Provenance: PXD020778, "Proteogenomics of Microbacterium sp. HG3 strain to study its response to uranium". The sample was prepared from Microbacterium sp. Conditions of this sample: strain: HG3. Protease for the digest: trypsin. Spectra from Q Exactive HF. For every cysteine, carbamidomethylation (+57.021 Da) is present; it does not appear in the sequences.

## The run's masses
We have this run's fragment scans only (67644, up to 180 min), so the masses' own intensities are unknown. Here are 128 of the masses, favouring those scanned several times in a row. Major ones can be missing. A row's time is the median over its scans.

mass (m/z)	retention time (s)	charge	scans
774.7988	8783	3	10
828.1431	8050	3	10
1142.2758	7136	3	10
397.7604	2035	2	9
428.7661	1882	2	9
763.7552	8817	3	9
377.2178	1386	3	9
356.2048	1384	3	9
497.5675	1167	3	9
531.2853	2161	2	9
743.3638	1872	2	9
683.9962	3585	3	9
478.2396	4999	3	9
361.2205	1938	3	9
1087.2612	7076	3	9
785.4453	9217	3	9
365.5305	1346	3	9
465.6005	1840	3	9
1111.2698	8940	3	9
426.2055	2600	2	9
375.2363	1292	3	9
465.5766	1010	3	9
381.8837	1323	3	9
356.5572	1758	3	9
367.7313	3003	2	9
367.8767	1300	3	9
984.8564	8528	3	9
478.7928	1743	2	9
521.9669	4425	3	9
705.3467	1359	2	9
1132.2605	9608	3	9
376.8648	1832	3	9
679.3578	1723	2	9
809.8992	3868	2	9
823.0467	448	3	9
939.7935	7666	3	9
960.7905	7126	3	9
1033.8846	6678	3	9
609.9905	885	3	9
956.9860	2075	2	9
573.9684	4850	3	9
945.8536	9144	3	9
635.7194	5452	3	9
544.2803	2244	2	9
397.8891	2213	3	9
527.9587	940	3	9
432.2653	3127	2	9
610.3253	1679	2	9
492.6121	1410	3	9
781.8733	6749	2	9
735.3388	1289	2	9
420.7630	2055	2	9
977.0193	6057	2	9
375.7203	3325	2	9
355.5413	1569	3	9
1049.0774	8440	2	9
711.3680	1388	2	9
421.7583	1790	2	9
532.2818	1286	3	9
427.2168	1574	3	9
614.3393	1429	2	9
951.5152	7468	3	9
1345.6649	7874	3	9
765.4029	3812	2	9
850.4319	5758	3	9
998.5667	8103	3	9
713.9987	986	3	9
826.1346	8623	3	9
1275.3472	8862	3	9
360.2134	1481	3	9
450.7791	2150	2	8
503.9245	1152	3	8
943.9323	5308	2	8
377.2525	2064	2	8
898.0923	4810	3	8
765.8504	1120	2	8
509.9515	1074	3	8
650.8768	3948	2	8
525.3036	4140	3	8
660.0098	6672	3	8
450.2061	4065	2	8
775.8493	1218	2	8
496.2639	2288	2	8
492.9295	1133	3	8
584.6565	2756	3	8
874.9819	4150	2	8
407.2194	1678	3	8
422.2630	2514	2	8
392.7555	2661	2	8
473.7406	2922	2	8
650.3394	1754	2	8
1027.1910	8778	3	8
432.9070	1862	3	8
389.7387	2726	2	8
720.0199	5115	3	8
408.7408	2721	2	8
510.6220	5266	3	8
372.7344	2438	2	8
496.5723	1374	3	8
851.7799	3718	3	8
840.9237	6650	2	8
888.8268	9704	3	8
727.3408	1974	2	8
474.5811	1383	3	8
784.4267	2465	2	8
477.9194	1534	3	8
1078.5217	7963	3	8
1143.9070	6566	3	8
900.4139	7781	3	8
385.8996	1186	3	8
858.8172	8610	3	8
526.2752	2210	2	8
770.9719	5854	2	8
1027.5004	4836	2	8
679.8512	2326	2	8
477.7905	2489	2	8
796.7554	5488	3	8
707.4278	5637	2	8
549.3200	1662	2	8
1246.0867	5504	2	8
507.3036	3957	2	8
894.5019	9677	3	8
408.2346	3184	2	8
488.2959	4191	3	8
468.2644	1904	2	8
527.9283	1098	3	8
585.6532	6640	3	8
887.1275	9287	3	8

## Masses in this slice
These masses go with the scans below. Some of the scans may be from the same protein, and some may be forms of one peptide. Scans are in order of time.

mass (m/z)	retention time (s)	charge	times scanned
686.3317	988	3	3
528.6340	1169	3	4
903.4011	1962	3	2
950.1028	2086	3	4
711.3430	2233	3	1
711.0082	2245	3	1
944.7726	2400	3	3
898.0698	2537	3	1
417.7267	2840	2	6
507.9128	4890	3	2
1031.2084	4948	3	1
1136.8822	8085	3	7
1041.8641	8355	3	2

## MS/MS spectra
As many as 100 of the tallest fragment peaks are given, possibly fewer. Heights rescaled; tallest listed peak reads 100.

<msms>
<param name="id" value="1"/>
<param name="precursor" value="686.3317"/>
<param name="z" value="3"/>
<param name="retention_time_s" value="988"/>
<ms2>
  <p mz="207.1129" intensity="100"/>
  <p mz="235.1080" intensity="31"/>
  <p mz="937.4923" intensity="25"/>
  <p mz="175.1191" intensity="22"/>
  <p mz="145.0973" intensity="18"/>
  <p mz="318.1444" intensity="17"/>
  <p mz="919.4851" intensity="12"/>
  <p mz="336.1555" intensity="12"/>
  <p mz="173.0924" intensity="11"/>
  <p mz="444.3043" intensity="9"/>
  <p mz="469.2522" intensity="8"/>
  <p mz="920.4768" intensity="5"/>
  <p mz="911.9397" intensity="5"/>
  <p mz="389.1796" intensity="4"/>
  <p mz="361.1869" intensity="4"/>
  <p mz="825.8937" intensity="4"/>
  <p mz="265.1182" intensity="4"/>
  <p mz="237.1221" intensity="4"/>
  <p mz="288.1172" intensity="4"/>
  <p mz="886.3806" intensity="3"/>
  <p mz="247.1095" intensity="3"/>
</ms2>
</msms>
Peak identities: y1 +R = 175.1191, y3 +LR = 444.3043, y8 = 937.4923, y8++ = 469.2522, y14++ = 825.8937, y16++ +TA = 911.9397, b2 +AY = 235.1080, b3 +T = 336.1555, y8-H2O = 919.4851, y8-NH3 = 920.4768, b3-H2O = 318.1444, b4-H2O = 389.1796, a2 = 207.1129, TA-CO internal = 145.0973, TA internal = 173.0924, YT-CO internal = 237.1221, YT-H2O internal = 247.1095, YT internal = 265.1182, TAD internal = 288.1172
Candidate peptides:
  AYTADQNLQDGPHSDLRR (prob. 90%)
Source protein: Type I glyceraldehyde-3-phosphate dehydrogenase (gap, A0ACD4B9X8, Microbacterium maritypicum)

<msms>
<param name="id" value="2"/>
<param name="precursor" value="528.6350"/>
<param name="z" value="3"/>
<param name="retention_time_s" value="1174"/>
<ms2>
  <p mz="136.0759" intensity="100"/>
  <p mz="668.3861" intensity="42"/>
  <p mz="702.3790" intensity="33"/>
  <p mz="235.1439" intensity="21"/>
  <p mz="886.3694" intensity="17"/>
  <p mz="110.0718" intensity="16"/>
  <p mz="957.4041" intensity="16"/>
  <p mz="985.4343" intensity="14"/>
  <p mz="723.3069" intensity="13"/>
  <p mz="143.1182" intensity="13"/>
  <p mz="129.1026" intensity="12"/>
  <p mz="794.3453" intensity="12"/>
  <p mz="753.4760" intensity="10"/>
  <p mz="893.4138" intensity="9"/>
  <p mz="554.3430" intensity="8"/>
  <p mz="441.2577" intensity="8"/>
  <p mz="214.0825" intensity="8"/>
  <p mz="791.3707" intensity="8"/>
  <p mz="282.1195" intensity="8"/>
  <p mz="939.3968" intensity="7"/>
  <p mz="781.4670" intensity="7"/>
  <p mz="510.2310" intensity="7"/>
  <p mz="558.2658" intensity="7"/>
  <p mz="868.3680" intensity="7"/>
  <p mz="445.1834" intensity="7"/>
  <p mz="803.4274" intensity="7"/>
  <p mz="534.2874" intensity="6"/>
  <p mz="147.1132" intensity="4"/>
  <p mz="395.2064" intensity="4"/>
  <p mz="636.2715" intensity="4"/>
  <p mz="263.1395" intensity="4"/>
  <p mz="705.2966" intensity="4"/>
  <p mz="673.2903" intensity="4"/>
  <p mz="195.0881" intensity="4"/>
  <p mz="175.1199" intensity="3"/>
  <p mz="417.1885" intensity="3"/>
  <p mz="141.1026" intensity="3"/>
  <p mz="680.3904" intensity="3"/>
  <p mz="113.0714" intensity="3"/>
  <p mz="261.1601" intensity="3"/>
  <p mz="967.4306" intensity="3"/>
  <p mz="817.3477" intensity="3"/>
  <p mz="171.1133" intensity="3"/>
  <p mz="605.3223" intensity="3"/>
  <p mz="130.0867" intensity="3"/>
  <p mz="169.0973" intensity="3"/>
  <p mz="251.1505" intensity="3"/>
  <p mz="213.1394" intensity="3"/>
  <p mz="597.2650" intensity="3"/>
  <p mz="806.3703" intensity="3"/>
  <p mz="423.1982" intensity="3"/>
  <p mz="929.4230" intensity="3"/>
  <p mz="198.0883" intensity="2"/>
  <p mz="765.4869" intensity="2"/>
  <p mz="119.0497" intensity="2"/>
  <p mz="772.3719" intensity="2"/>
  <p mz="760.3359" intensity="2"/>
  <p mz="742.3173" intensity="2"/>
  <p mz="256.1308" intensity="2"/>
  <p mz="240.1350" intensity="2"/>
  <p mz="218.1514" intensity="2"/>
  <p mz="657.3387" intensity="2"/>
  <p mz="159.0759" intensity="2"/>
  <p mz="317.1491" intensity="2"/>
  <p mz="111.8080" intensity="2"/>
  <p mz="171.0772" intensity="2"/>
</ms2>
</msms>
Peak identities: y1 +K = 147.1132, y2 +A = 218.1514, y6 = 534.2874, y7 +A = 605.3223, y8 +P = 702.3790, y9 +T = 803.4274, b5 = 441.2577, b6 +I = 554.3430, b7 +N = 668.3861, b8 +I = 781.4670, y1-H2O = 129.1026, y1-NH3 = 130.0867, a8 = 753.4760, PAS internal = 256.1308
Candidate peptides:
  ARAAAINITPASTGAAK (prob. 99%)
Source protein: Type I glyceraldehyde-3-phosphate dehydrogenase (gap, A0ACD4B9X8, Microbacterium maritypicum)

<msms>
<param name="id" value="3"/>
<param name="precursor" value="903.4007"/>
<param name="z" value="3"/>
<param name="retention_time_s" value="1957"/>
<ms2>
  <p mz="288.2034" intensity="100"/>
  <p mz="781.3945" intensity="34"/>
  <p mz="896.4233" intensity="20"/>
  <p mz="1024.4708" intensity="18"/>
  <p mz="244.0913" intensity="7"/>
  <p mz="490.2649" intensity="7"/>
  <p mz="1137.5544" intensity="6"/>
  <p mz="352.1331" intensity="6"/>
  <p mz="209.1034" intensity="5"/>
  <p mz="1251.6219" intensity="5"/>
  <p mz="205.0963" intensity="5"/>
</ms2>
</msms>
Peak identities: y2 +LR = 288.2034, y4 +SD = 490.2649, y7 +GPH = 781.3945, y8 +D = 896.4233, y9 +Q = 1024.4708, y10 +L = 1137.5544, y11 +N = 1251.6219, b2 +GF = 205.0963, b3 +M[+15.9949] = 352.1331, AH internal = 209.1034, DQ internal = 244.0913
Candidate peptides:
  GFM[+15.9949]M[+15.9949]TAHAYTADQNLQDGPHSDLR (prob. 90%)
Source protein: Type I glyceraldehyde-3-phosphate dehydrogenase (gap, A0ACD4B9X8, Microbacterium maritypicum)

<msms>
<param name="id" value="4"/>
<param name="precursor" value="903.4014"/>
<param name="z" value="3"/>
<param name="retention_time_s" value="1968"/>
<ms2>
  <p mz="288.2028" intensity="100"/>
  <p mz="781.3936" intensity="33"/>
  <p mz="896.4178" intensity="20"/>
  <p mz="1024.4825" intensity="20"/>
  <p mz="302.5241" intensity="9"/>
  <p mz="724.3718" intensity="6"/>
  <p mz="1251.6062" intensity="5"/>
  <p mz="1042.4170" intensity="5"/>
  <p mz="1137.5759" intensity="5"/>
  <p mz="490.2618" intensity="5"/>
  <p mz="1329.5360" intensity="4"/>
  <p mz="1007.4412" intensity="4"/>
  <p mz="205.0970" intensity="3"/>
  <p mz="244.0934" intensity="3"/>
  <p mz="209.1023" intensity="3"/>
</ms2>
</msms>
The same precursor as scan 3 and at about the same time. The peaks in common include scan 3's b2, y2, y4, y7, y8, y9, y10 and y11.
Peak identities: y2 +LR = 288.2028, y4 +SD = 490.2618, y6 +PH = 724.3718, y7 +G = 781.3936, y8 +D = 896.4178, y9 +Q = 1024.4825, y10 +L = 1137.5759, y11 +N = 1251.6062, b2 +GF = 205.0970, b9 = 1042.4170, b12 +TAD = 1329.5360, y9-NH3 = 1007.4412, AH internal = 209.1023, DQ internal = 244.0934
Candidate peptides:
  GFM[+15.9949]M[+15.9949]TAHAYTADQNLQDGPHSDLR (prob. 90%)
Source protein: Type I glyceraldehyde-3-phosphate dehydrogenase (gap, A0ACD4B9X8, Microbacterium maritypicum)

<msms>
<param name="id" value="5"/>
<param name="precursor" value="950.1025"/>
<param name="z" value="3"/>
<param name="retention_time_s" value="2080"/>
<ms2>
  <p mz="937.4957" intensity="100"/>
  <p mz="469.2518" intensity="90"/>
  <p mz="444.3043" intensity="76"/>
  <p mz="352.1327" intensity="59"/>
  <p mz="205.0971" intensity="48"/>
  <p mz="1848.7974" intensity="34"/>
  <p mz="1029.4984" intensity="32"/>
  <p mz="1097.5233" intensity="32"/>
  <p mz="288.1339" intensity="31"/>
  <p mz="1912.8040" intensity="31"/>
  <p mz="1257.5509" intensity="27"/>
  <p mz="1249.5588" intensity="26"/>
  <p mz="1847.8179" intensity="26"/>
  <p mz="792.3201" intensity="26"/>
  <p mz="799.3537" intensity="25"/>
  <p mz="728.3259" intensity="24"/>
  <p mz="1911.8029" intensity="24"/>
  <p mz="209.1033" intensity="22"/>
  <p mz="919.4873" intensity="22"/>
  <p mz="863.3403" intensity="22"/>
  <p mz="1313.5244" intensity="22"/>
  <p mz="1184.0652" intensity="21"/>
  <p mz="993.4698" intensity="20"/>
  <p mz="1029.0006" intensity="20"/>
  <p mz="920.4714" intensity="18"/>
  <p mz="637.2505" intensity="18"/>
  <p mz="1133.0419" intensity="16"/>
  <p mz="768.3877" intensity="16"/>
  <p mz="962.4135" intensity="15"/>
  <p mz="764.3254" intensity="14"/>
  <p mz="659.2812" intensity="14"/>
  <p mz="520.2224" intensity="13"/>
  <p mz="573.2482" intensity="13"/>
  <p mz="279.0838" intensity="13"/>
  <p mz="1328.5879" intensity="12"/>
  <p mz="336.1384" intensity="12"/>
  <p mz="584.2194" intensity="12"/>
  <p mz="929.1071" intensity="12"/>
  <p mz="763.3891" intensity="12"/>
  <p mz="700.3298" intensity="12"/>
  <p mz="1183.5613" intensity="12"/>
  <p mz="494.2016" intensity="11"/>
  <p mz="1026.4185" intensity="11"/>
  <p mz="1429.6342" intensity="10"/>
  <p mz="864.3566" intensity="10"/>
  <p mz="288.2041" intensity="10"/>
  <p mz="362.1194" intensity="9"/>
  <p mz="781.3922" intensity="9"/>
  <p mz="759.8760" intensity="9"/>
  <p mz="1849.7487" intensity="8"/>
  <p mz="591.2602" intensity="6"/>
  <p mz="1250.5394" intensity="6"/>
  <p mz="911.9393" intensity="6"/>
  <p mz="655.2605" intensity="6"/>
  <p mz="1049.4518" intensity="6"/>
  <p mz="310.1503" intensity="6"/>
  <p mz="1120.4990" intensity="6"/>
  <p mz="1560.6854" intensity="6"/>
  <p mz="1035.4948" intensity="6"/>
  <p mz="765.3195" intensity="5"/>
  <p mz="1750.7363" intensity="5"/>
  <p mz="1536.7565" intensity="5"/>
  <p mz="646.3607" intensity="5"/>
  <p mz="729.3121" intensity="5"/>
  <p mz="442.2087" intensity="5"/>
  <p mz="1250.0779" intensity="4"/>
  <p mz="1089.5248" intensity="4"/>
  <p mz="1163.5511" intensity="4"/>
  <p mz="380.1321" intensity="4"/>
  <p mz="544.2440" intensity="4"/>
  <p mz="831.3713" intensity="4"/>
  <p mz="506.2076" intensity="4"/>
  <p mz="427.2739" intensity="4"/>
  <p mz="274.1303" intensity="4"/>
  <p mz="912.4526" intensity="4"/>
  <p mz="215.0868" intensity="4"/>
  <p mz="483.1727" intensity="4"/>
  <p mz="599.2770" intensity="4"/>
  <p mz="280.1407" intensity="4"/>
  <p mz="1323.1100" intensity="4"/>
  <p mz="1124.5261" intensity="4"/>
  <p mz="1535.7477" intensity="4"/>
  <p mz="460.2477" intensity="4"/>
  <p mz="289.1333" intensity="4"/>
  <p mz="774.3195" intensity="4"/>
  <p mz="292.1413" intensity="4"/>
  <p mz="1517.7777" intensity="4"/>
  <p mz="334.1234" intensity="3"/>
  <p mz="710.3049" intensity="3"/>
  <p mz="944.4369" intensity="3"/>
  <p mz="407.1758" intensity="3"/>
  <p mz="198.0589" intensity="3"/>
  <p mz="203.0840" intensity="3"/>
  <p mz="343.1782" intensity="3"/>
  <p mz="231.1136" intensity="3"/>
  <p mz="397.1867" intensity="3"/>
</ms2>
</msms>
Relative to scan 1, this peptide measures about 791.31 Da heavier. The peaks in common include scan 1's y3, y8, y8++ and y16++. Shifted by that mass: that scan's b2 to 1026.4185 (b9 here).
Peak identities: y3 +LRR = 444.3043, y5 +SD = 646.3607, y8 +GPH = 937.4957, y8++ = 469.2518, y13++ = 768.3877, y16++ +TAD = 911.9393, y17++ +Y = 993.4698, y18++ +A = 1029.0006, y19++ +H = 1097.5233, y20++ +A = 1133.0419, y21++ +T = 1183.5613, b2 +GF = 205.0971, b3 +M[+15.9949] = 352.1327, b4 +M = 483.1727, b5 +T = 584.2194, b6 +A = 655.2605, b7 +H = 792.3201, b9 +AY = 1026.4185, b12 +TAD = 1313.5244, b17 = 1911.8029, y3-NH3 = 427.2739, y8-H2O = 919.4873, y8-NH3 = 920.4714, y8-H2O++ = 460.2477, y9-NH3 = 1035.4948, y10-NH3 = 1163.5511, y13-NH3++ = 759.8760, y20-NH3++ = 1124.5261, b3-CH4SO = 288.1339, b3-H2O = 334.1234, b5-CH4SO = 520.2224, b6-CH4SO = 591.2602, b6-H2O = 637.2505, b8-CH4SO = 799.3537, b9-CH4SO = 962.4135, b23-H2O++ = 1250.5394, b24-H2O++ = 1328.5879, a7 = 764.3254, p-NH3+++ = 944.4369, AH internal = 209.1033, M[+15.9949]M internal = 279.0838, AHA internal = 280.1407, GPH internal = 292.1413, TAH internal = 310.1503, M[+15.9949]MT-H2O internal = 362.1194, M[+15.9949]MT internal = 380.1321, y18++ iso1 = 1029.4984, y21++ iso1 = 1184.0652, b17 iso1 = 1912.8040
Candidate peptides:
  GFM[+15.9949]MTAHAYTADQNLQDGPHSDLRR (prob. 75%)
  GFMM[+15.9949]TAHAYTADQNLQDGPHSDLRR (prob. 25%)
Source protein: Type I glyceraldehyde-3-phosphate dehydrogenase (gap, A0ACD4B9X8, Microbacterium maritypicum)

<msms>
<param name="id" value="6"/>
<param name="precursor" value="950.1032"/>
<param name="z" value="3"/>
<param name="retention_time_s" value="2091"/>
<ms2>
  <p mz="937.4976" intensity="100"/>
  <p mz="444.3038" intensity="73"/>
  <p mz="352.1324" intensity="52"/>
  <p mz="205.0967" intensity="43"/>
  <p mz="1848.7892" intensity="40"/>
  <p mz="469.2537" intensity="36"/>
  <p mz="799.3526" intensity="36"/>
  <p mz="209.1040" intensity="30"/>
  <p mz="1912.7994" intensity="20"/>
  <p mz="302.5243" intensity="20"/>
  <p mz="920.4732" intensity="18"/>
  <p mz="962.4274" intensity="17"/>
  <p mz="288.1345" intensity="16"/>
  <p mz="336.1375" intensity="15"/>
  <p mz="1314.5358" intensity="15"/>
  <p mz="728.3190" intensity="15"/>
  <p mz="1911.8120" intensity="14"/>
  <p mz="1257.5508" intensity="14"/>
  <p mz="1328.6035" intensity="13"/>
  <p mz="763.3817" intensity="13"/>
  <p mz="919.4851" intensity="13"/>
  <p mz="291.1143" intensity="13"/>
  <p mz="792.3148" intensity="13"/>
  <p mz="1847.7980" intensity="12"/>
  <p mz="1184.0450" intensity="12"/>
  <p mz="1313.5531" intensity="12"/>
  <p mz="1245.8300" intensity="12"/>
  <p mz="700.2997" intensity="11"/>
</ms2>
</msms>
Peak identities: y3 +LRR = 444.3038, y8 = 937.4976, y8++ = 469.2537, b2 +GF = 205.0967, b3 +M = 336.1375, b7 = 792.3148, b12 = 1313.5531, b17 = 1911.8120, y8-H2O = 919.4851, y8-NH3 = 920.4732, b7-CH4SO = 728.3190, b8-CH4SO = 799.3526, b17-CH4SO = 1847.7980, b24-H2O++ = 1328.6035, AH internal = 209.1040, b17 iso1 = 1912.7994
Candidate peptides:
  GFMM[+15.9949]TAHAYTADQNLQDGPHSDLRR (prob. 50%)
  GFM[+15.9949]MTAHAYTADQNLQDGPHSDLRR (prob. 40%)
Source protein: Type I glyceraldehyde-3-phosphate dehydrogenase (gap, A0ACD4B9X8, Microbacterium maritypicum)

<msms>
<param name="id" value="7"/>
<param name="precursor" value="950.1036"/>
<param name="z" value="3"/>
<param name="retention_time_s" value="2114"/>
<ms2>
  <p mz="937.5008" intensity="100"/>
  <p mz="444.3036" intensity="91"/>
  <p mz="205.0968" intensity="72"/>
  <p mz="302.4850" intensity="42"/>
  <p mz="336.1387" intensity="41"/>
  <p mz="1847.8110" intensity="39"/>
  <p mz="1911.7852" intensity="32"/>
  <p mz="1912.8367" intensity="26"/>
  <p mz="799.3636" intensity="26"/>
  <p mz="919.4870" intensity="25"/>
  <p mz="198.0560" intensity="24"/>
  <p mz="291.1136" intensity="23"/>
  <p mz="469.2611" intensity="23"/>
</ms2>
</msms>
Against scan 1, this peptide measures about 791.32 Da heavier. Shared peaks include scan 1's y3, y8 and y8++.
Peak identities: y3 +LRR = 444.3036, y8 = 937.5008, y8++ = 469.2611, b2 +GF = 205.0968, b3 +M = 336.1387, b17 = 1911.7852, y8-H2O = 919.4870, b17-CH4SO = 1847.8110
Candidate peptides:
  GFMM[+15.9949]TAHAYTADQNLQDGPHSDLRR (prob. 55%)
  GFM[+15.9949]MTAHAYTADQNLQDGPHSDLRR (prob. 5%)
Source protein: Type I glyceraldehyde-3-phosphate dehydrogenase (gap, A0ACD4B9X8, Microbacterium maritypicum), if the peptide is right

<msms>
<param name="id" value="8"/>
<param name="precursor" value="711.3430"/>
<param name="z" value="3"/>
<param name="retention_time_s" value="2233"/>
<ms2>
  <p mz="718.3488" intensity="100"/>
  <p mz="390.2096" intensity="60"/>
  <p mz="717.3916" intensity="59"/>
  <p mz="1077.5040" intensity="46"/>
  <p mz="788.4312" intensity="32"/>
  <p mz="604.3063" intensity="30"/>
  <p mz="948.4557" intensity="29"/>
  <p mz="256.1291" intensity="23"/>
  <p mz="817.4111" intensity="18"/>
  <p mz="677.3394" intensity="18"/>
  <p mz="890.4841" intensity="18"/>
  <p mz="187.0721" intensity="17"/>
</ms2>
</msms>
Peak identities: y4 = 390.2096, y6 +VD = 604.3063, y7 +I = 717.3916, y8 +A = 788.4312, b6 = 677.3394, DA internal = 187.0721
Candidate peptides:
  GRDGYKYSDAETAIVDGASR via the M+1 peak (prob. 90%)

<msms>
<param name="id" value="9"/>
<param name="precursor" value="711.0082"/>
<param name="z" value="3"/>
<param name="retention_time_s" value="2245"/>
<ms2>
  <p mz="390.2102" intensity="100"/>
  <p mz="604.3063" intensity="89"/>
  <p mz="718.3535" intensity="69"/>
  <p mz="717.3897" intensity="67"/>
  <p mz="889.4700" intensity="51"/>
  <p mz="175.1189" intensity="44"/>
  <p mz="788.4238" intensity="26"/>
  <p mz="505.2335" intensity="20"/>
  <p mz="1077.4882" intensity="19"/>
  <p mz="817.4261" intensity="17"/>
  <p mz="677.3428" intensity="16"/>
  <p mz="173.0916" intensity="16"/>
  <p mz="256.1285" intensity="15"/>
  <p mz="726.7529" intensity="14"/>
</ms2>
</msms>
Peak identities: y1 +R = 175.1189, y4 +GAS = 390.2102, y5 +D = 505.2335, y6 +V = 604.3063, y7 +I = 717.3897, y8 +A = 788.4238, y9 +T = 889.4700, b6 = 677.3428, TA internal = 173.0916
Candidate peptides:
  GRDGYKYSDAETAIVDGASR (prob. 90%)

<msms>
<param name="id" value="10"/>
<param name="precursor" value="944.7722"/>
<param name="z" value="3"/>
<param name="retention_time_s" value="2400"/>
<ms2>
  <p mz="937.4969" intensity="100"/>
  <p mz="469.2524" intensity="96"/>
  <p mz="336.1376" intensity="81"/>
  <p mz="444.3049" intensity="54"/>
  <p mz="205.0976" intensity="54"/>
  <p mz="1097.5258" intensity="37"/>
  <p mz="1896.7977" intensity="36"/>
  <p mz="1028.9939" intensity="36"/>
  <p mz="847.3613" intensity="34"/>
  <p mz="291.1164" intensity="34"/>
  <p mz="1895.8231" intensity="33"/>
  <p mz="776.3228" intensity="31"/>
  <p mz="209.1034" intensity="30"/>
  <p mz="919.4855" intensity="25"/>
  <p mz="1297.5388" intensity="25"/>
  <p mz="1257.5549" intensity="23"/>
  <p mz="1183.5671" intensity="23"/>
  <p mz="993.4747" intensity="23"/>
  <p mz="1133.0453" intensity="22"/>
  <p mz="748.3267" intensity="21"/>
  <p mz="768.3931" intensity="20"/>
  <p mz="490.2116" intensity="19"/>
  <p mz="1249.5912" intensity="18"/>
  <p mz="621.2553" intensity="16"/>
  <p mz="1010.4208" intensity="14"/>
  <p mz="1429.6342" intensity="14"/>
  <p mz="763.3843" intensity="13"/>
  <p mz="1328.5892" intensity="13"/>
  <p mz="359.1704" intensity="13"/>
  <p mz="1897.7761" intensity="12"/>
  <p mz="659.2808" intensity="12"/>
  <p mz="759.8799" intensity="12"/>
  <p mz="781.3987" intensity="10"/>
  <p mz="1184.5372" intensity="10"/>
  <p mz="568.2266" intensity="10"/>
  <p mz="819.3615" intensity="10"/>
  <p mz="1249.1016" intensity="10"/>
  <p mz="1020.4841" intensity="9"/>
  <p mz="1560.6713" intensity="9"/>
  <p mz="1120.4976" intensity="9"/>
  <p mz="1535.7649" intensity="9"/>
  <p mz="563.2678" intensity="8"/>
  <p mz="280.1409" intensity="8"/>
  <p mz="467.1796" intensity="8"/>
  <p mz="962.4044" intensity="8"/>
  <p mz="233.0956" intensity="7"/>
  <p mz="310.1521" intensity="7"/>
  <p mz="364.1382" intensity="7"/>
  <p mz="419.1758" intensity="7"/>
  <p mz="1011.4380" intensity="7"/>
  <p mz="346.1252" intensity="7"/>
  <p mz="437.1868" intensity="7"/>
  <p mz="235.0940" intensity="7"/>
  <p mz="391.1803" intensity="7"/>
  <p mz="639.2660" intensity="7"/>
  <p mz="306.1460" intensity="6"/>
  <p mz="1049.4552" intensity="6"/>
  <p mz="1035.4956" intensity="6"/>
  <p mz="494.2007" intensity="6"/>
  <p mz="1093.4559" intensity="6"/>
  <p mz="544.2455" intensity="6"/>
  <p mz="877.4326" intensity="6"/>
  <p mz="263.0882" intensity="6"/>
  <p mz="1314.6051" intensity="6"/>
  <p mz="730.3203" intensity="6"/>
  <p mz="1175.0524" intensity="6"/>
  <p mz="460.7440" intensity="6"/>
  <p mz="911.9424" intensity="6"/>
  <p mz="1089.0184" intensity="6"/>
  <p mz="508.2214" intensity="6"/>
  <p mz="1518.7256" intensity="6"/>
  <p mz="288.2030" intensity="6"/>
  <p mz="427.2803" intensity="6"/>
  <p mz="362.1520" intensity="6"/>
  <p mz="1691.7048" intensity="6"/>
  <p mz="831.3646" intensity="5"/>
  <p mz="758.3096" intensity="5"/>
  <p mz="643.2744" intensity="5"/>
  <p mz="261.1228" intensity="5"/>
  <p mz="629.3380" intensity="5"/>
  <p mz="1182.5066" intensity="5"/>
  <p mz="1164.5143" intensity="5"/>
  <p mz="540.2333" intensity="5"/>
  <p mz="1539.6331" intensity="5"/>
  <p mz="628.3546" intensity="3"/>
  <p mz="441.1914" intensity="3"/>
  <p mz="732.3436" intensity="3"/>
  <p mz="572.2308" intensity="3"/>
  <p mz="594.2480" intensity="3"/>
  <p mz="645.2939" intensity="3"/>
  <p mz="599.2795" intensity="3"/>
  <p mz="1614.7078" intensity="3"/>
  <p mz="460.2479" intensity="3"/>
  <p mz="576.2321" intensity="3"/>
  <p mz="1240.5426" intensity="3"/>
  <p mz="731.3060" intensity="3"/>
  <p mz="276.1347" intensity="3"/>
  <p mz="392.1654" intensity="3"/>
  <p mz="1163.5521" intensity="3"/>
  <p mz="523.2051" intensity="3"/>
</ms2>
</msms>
Against scan 1, this peptide measures about 775.32 Da heavier. Shared peaks include that scan's y3, y8, y8++ and y16++. Moved by the same mass: that scan's b2 to 1010.4208 (b9 here).
Peak identities: y3 +LRR = 444.3049, y8 = 937.4969, y8++ = 469.2524, y13 = 1535.7649, y13++ = 768.3931, y16++ +TAD = 911.9424, y17++ +Y = 993.4747, y18++ +A = 1028.9939, y19++ +H = 1097.5258, y20++ +A = 1133.0453, y21++ +T = 1183.5671, y22++ +M = 1249.1016, y23++ +M = 1314.6051, b2 +GF = 205.0976, b3 +M = 336.1376, b4 +M = 467.1796, b5 +T = 568.2266, b6 +A = 639.2660, b7 +H = 776.3228, b8 +A = 847.3613, b9 +Y = 1010.4208, b11 +TA = 1182.5066, b12 +D = 1297.5388, b14 +QN = 1539.6331, b17 +LQD = 1895.8231, y3-NH3 = 427.2803, y5-H2O = 628.3546, y5-NH3 = 629.3380, y8-H2O = 919.4855, y8-H2O++ = 460.2479, y8-NH3++ = 460.7440, y9-NH3 = 1035.4956, y10-NH3 = 1163.5521, y13-NH3 = 1518.7256, y13-NH3++ = 759.8799, y18-NH3++ = 1020.4841, y19-NH3++ = 1089.0184, y21-NH3++ = 1175.0524, b6-H2O = 621.2553, b7-H2O = 758.3096, b10-H2O = 1093.4559, a5 = 540.2333, a7 = 748.3267, a8 = 819.3615, AH internal = 209.1034, MT internal = 233.0956, MM-CO internal = 235.0940, MM internal = 263.0882, AHA internal = 280.1409, TAH internal = 310.1521, MMT-H2O internal = 346.1252, MMT internal = 364.1382, MTAH internal = 441.1914
Candidate peptides:
  GFMMTAHAYTADQNLQDGPHSDLRR (prob. 99%)
Source protein: Type I glyceraldehyde-3-phosphate dehydrogenase (gap, A0ACD4B9X8, Microbacterium maritypicum)

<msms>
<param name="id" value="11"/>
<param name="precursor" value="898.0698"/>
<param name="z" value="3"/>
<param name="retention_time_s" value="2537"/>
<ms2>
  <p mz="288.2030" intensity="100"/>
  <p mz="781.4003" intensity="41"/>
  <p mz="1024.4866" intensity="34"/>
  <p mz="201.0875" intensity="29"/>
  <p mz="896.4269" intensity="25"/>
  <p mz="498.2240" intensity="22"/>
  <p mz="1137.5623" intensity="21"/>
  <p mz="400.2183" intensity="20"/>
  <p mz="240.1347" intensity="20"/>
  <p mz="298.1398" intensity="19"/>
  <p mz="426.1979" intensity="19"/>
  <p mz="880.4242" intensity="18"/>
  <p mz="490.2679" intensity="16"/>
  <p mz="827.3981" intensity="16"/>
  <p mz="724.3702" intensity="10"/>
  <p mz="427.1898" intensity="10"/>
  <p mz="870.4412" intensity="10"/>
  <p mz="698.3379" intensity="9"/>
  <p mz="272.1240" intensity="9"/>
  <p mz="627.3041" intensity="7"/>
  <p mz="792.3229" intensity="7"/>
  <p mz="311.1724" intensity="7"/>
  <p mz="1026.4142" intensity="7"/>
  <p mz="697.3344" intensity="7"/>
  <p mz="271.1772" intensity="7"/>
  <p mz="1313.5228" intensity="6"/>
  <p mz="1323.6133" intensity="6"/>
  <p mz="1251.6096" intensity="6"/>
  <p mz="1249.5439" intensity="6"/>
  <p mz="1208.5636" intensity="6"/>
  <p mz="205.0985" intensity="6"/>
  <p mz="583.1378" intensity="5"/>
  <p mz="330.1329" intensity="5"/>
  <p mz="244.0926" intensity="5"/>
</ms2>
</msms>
Relative to scan 3, this peptide measures about 15.99 Da lighter. The peaks in common include scan 3's b2, y2, y4, y7, y8, y9, y10 and y11.
Peak identities: y2 +LR = 288.2030, y4 +SD = 490.2679, y6 +PH = 724.3702, y7 +G = 781.4003, y8 +D = 896.4269, y9 +Q = 1024.4866, y10 +L = 1137.5623, y11 +N = 1251.6096, b2 +GF = 205.0985, b7 = 792.3229, b9 +AY = 1026.4142, b12 +TAD = 1313.5228, y2-NH3 = 271.1772, DQ internal = 244.0926
Candidate peptides:
  GFMM[+15.9949]TAHAYTADQNLQDGPHSDLR (prob. 55%)
  GFM[+15.9949]MTAHAYTADQNLQDGPHSDLR (prob. 45%)
Source protein: Type I glyceraldehyde-3-phosphate dehydrogenase (gap, A0ACD4B9X8, Microbacterium maritypicum)

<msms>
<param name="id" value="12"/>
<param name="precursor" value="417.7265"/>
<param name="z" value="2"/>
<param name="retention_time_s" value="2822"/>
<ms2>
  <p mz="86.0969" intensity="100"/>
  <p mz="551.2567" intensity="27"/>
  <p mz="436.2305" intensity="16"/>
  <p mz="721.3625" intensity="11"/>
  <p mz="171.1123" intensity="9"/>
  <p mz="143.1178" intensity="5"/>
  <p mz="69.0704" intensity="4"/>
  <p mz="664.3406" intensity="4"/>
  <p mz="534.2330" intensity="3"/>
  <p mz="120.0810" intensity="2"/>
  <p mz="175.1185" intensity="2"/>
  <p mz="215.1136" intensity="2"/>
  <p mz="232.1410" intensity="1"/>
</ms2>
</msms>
Peak identities: y1 +R = 175.1185, y2 +G = 232.1410, y4 +GF = 436.2305, y5 +N[+0.9840] = 551.2567, y6 +I = 664.3406, y7 +G = 721.3625, b2 +IG = 171.1123, y2-NH3 = 215.1136, y5-NH3 = 534.2330, a2 = 143.1178, immonium L/I = 86.0969, immonium F = 120.0810
Candidate peptides:
  IGIN[+0.9840]GFGR (prob. 99%)
Source protein: Type I glyceraldehyde-3-phosphate dehydrogenase (gap, A0ACD4B9X8, Microbacterium maritypicum)

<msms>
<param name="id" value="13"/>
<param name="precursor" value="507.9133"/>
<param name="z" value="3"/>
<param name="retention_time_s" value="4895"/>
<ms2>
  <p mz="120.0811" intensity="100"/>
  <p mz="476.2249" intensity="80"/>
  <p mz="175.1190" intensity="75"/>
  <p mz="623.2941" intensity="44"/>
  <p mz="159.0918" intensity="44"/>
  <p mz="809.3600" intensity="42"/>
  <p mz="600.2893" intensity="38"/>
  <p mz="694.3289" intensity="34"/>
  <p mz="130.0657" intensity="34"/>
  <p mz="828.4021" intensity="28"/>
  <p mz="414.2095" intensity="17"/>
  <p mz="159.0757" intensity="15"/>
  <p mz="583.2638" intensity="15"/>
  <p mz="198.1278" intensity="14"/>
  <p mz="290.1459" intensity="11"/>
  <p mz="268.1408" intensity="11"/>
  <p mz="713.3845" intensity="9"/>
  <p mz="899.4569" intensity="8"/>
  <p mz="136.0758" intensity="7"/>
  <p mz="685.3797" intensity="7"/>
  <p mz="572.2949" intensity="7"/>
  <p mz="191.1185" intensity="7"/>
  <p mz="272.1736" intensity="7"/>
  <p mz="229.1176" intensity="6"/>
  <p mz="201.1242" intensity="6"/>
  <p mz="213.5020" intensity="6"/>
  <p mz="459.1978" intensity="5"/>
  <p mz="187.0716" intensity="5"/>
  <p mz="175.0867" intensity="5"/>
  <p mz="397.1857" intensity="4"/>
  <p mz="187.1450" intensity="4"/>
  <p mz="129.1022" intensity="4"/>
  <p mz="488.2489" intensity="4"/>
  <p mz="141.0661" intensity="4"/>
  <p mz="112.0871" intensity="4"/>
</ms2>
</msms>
Peak identities: y1 +R = 175.1190, y2 +D = 290.1459, y3 +W = 476.2249, y4 +F = 623.2941, y5 +A = 694.3289, y6 +D = 809.3600, b3 +QRE = 414.2095, b4 +W = 600.2893, b6 +LD = 828.4021, y3-NH3 = 459.1978, b2-NH3 = 268.1408, b3-NH3 = 397.1857, b4-NH3 = 583.2638, a4 = 572.2949, DA-CO internal = 159.0757, DA internal = 187.0716, LD-CO internal = 201.1242, LD internal = 229.1176, immonium R-NH3 = 112.0871, immonium F = 120.0811, immonium W = 159.0918
Candidate peptides:
  QREWLDAFWDR (prob. 99%)

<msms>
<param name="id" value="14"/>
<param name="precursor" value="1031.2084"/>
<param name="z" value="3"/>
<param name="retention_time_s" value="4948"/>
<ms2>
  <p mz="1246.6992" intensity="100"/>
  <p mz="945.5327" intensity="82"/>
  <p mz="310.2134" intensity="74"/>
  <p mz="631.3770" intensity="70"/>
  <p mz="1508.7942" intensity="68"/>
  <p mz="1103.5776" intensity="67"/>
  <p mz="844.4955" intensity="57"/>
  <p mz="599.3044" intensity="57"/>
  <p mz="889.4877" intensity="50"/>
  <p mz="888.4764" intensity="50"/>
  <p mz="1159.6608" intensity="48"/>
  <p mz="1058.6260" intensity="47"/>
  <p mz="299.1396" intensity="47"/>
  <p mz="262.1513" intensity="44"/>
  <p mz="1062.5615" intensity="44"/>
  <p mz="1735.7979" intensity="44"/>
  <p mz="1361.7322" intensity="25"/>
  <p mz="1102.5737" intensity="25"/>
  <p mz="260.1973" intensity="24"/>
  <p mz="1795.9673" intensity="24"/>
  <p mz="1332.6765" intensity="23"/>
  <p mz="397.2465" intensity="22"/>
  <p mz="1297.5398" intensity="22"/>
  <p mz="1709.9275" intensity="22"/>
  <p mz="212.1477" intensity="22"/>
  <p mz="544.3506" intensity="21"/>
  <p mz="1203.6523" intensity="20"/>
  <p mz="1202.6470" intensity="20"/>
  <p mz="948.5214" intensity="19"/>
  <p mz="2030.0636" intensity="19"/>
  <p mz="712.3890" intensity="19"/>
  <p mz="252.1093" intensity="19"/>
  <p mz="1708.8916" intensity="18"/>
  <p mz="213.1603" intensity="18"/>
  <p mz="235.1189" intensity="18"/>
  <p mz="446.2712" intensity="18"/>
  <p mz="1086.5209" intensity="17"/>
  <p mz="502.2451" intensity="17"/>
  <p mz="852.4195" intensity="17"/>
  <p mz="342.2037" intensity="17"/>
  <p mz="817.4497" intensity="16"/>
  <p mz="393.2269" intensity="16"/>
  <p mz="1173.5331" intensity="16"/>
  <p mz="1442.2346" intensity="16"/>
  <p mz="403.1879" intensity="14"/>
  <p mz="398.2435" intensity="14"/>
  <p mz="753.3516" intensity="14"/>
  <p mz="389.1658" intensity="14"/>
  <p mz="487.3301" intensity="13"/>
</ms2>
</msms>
Peak identities: y2 +IK = 260.1973, y4 +NL = 487.3301, y5 +G = 544.3506, y6 +S = 631.3770, y8 +NV = 844.4955, y9 +T = 945.5327, y10 +L = 1058.6260, y11 +T = 1159.6608, y12 +S = 1246.6992, y13 +D = 1361.7322, y14 +F = 1508.7942, y16 +SI = 1708.8916, y17 +S = 1795.9673, y19 +PH = 2030.0636, b3 +PIV = 310.2134, b4 +S = 397.2465, b6 +SD = 599.3044, b7 +I = 712.3890, b9 +VH = 948.5214, b10 +N = 1062.5615, y17-H2O++ = 889.4877, IV internal = 213.1603, PH internal = 235.1189, HN internal = 252.1093, VSSD internal = 389.1658, GNLI internal = 398.2435
Candidate peptides:
  PIVSSDIVHNPHSSIFDSTLTNVSGNLIK (prob. 99%)
Source protein: Type I glyceraldehyde-3-phosphate dehydrogenase (gap, A0ACD4B9X8, Microbacterium maritypicum)

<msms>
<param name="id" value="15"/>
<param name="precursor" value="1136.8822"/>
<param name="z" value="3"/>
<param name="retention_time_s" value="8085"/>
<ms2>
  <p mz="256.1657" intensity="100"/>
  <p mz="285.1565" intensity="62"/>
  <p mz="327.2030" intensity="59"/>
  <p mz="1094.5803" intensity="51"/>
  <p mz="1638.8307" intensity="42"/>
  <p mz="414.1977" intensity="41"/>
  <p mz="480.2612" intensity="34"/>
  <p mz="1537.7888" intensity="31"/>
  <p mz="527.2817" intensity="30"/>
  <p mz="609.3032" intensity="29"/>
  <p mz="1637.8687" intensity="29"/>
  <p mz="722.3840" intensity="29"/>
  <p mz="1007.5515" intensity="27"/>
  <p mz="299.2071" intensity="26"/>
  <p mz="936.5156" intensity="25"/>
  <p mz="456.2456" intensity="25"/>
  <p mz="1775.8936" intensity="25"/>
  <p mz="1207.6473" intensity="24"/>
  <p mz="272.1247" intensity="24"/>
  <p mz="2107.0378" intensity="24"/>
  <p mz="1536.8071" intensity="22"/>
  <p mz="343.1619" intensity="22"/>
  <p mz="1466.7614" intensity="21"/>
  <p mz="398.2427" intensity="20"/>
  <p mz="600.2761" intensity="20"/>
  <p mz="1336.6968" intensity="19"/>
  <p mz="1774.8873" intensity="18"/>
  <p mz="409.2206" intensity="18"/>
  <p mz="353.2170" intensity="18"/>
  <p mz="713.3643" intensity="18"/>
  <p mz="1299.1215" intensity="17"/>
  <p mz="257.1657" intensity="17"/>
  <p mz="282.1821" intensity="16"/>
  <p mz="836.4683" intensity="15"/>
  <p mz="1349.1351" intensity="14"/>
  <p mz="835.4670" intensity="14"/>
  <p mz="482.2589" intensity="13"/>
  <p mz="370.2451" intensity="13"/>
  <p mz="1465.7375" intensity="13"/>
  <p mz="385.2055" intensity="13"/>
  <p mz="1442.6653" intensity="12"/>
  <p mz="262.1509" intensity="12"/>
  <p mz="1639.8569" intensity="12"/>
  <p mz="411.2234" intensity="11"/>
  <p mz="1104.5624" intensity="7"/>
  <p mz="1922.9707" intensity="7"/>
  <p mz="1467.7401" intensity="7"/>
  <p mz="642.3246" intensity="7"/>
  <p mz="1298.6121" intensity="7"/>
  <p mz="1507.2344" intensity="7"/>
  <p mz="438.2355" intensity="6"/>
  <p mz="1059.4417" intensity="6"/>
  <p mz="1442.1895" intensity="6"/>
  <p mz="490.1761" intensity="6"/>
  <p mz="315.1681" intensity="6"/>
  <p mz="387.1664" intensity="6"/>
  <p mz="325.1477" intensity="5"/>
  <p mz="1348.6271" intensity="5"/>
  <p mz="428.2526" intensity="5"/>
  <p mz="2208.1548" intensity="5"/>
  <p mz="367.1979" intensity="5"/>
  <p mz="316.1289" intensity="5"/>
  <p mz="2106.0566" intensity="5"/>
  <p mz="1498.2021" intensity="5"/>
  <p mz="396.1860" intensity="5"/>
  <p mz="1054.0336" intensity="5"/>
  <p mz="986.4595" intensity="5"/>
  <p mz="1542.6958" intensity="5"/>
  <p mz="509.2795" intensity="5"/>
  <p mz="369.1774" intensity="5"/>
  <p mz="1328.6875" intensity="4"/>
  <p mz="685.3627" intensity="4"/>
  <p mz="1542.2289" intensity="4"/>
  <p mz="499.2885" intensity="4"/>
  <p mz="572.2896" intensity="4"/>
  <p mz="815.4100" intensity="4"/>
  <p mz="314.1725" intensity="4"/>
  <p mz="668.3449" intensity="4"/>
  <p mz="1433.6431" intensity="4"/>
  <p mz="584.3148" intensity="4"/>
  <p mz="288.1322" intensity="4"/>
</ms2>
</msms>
Peak identities: y2 +SR = 262.1509, y3 +F = 409.2206, y4 +A = 480.2612, y5 +E = 609.3032, y6 +L = 722.3840, y7 +L = 835.4670, y8 +T = 936.5156, y9 +A = 1007.5515, y10 +S = 1094.5803, y11 +I = 1207.6473, y12 +E = 1336.6968, y13 +E = 1465.7375, y14 +A = 1536.8071, y16 +HT = 1774.8873, y19 +PSF = 2106.0566, y25++ = 1348.6271, b3 +IAA = 256.1657, b4 +A = 327.2030, b5 +A = 398.2427, b6 +E = 527.2817, b7 +W = 713.3643, b10 +TGD = 986.4595, b6-H2O = 509.2795, a4 = 299.2071, a5 = 370.2451, a6 = 499.2885, a7 = 685.3627, AAE internal = 272.1247, AAAA internal = 285.1565, WT internal = 288.1322, LEA internal = 314.1725, EW internal = 316.1289, AAAE internal = 343.1619, AEW internal = 387.1664, y7 iso1 = 836.4683, y25++ iso1 = 1349.1351, y16 iso1 = 1775.8936
Candidate peptides:
  IAAAAEWTGDTDTPSFHTAEEISATLLEAFSR (prob. 99%)

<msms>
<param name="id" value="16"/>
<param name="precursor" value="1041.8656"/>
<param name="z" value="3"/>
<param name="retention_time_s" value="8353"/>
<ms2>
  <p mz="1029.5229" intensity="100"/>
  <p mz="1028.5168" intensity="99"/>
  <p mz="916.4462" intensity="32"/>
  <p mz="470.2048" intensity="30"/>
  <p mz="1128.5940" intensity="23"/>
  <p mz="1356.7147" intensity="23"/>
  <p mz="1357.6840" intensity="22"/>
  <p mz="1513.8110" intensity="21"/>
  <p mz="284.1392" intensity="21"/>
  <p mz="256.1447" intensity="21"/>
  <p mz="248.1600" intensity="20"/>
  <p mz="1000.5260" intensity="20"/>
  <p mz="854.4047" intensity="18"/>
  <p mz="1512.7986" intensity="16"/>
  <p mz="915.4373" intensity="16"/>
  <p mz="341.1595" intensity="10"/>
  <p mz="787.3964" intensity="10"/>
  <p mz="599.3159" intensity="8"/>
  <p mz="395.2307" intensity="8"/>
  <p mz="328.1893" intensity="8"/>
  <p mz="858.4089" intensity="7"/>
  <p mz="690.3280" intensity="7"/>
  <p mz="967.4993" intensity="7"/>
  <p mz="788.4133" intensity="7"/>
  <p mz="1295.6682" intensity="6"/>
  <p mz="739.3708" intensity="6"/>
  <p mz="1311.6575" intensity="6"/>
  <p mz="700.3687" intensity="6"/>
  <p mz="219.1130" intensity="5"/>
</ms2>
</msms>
Peak identities: y2 +TK = 248.1600, y3 +F = 395.2307, y5 +GF = 599.3159, y6 +T = 700.3687, y7 +S = 787.3964, y8 +E = 916.4462, y9 +I = 1029.5229, y10 +V = 1128.5940, y12 +DI = 1356.7147, y14 +GV = 1512.7986, b2 +AF = 219.1130, b6 = 690.3280, b8 +PA = 858.4089, b9 +G = 915.4373, b10 +L = 1028.5168, b12 +PW = 1311.6575, a10 = 1000.5260, PW-CO internal = 256.1447, PW internal = 284.1392, VDI internal = 328.1893, PWG internal = 341.1595, PWGE internal = 470.2048, y14 iso1 = 1513.8110
Candidate peptides:
  AFAERDPAGLPWGELGVDIVIESTGFFTK via the M+1 peak (prob. 99%)
Source protein: Type I glyceraldehyde-3-phosphate dehydrogenase (gap, A0ACD4B9X8, Microbacterium maritypicum)

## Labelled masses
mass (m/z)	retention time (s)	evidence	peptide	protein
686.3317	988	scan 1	AYTADQNLQDGPHSDLRR	gap
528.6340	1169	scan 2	ARAAAINITPASTGAAK	gap
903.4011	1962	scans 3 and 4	GFM[+15.9949]M[+15.9949]TAHAYTADQNLQDGPHSDLR	gap
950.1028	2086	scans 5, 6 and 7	GFM[+15.9949]MTAHAYTADQNLQDGPHSDLRR (site uncertain)	gap
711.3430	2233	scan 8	GRDGYKYSDAETAIVDGASR via the M+1 peak	-
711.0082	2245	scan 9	GRDGYKYSDAETAIVDGASR	-
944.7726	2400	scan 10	GFMMTAHAYTADQNLQDGPHSDLRR	gap
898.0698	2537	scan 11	GFMM[+15.9949]TAHAYTADQNLQDGPHSDLR (site uncertain)	gap
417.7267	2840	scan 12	IGIN[+0.9840]GFGR	gap
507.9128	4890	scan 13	QREWLDAFWDR	-
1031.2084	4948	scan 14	PIVSSDIVHNPHSSIFDSTLTNVSGNLIK	gap
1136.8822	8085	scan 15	IAAAAEWTGDTDTPSFHTAEEISATLLEAFSR	-
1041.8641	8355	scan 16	AFAERDPAGLPWGELGVDIVIESTGFFTK via the M+1 peak	gap

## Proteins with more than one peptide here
- Scans 1, 2, 3, 4, 5, 6, 10, 11, 12, 14 and 16: 7 peptides of Type I glyceraldehyde-3-phosphate dehydrogenase (gap, A0ACD4B9X8, Microbacterium maritypicum). These scans cover residues 5-12, 75-103, 174-215 and 282-310 of its 336 residues. Scan 7 may belong here too.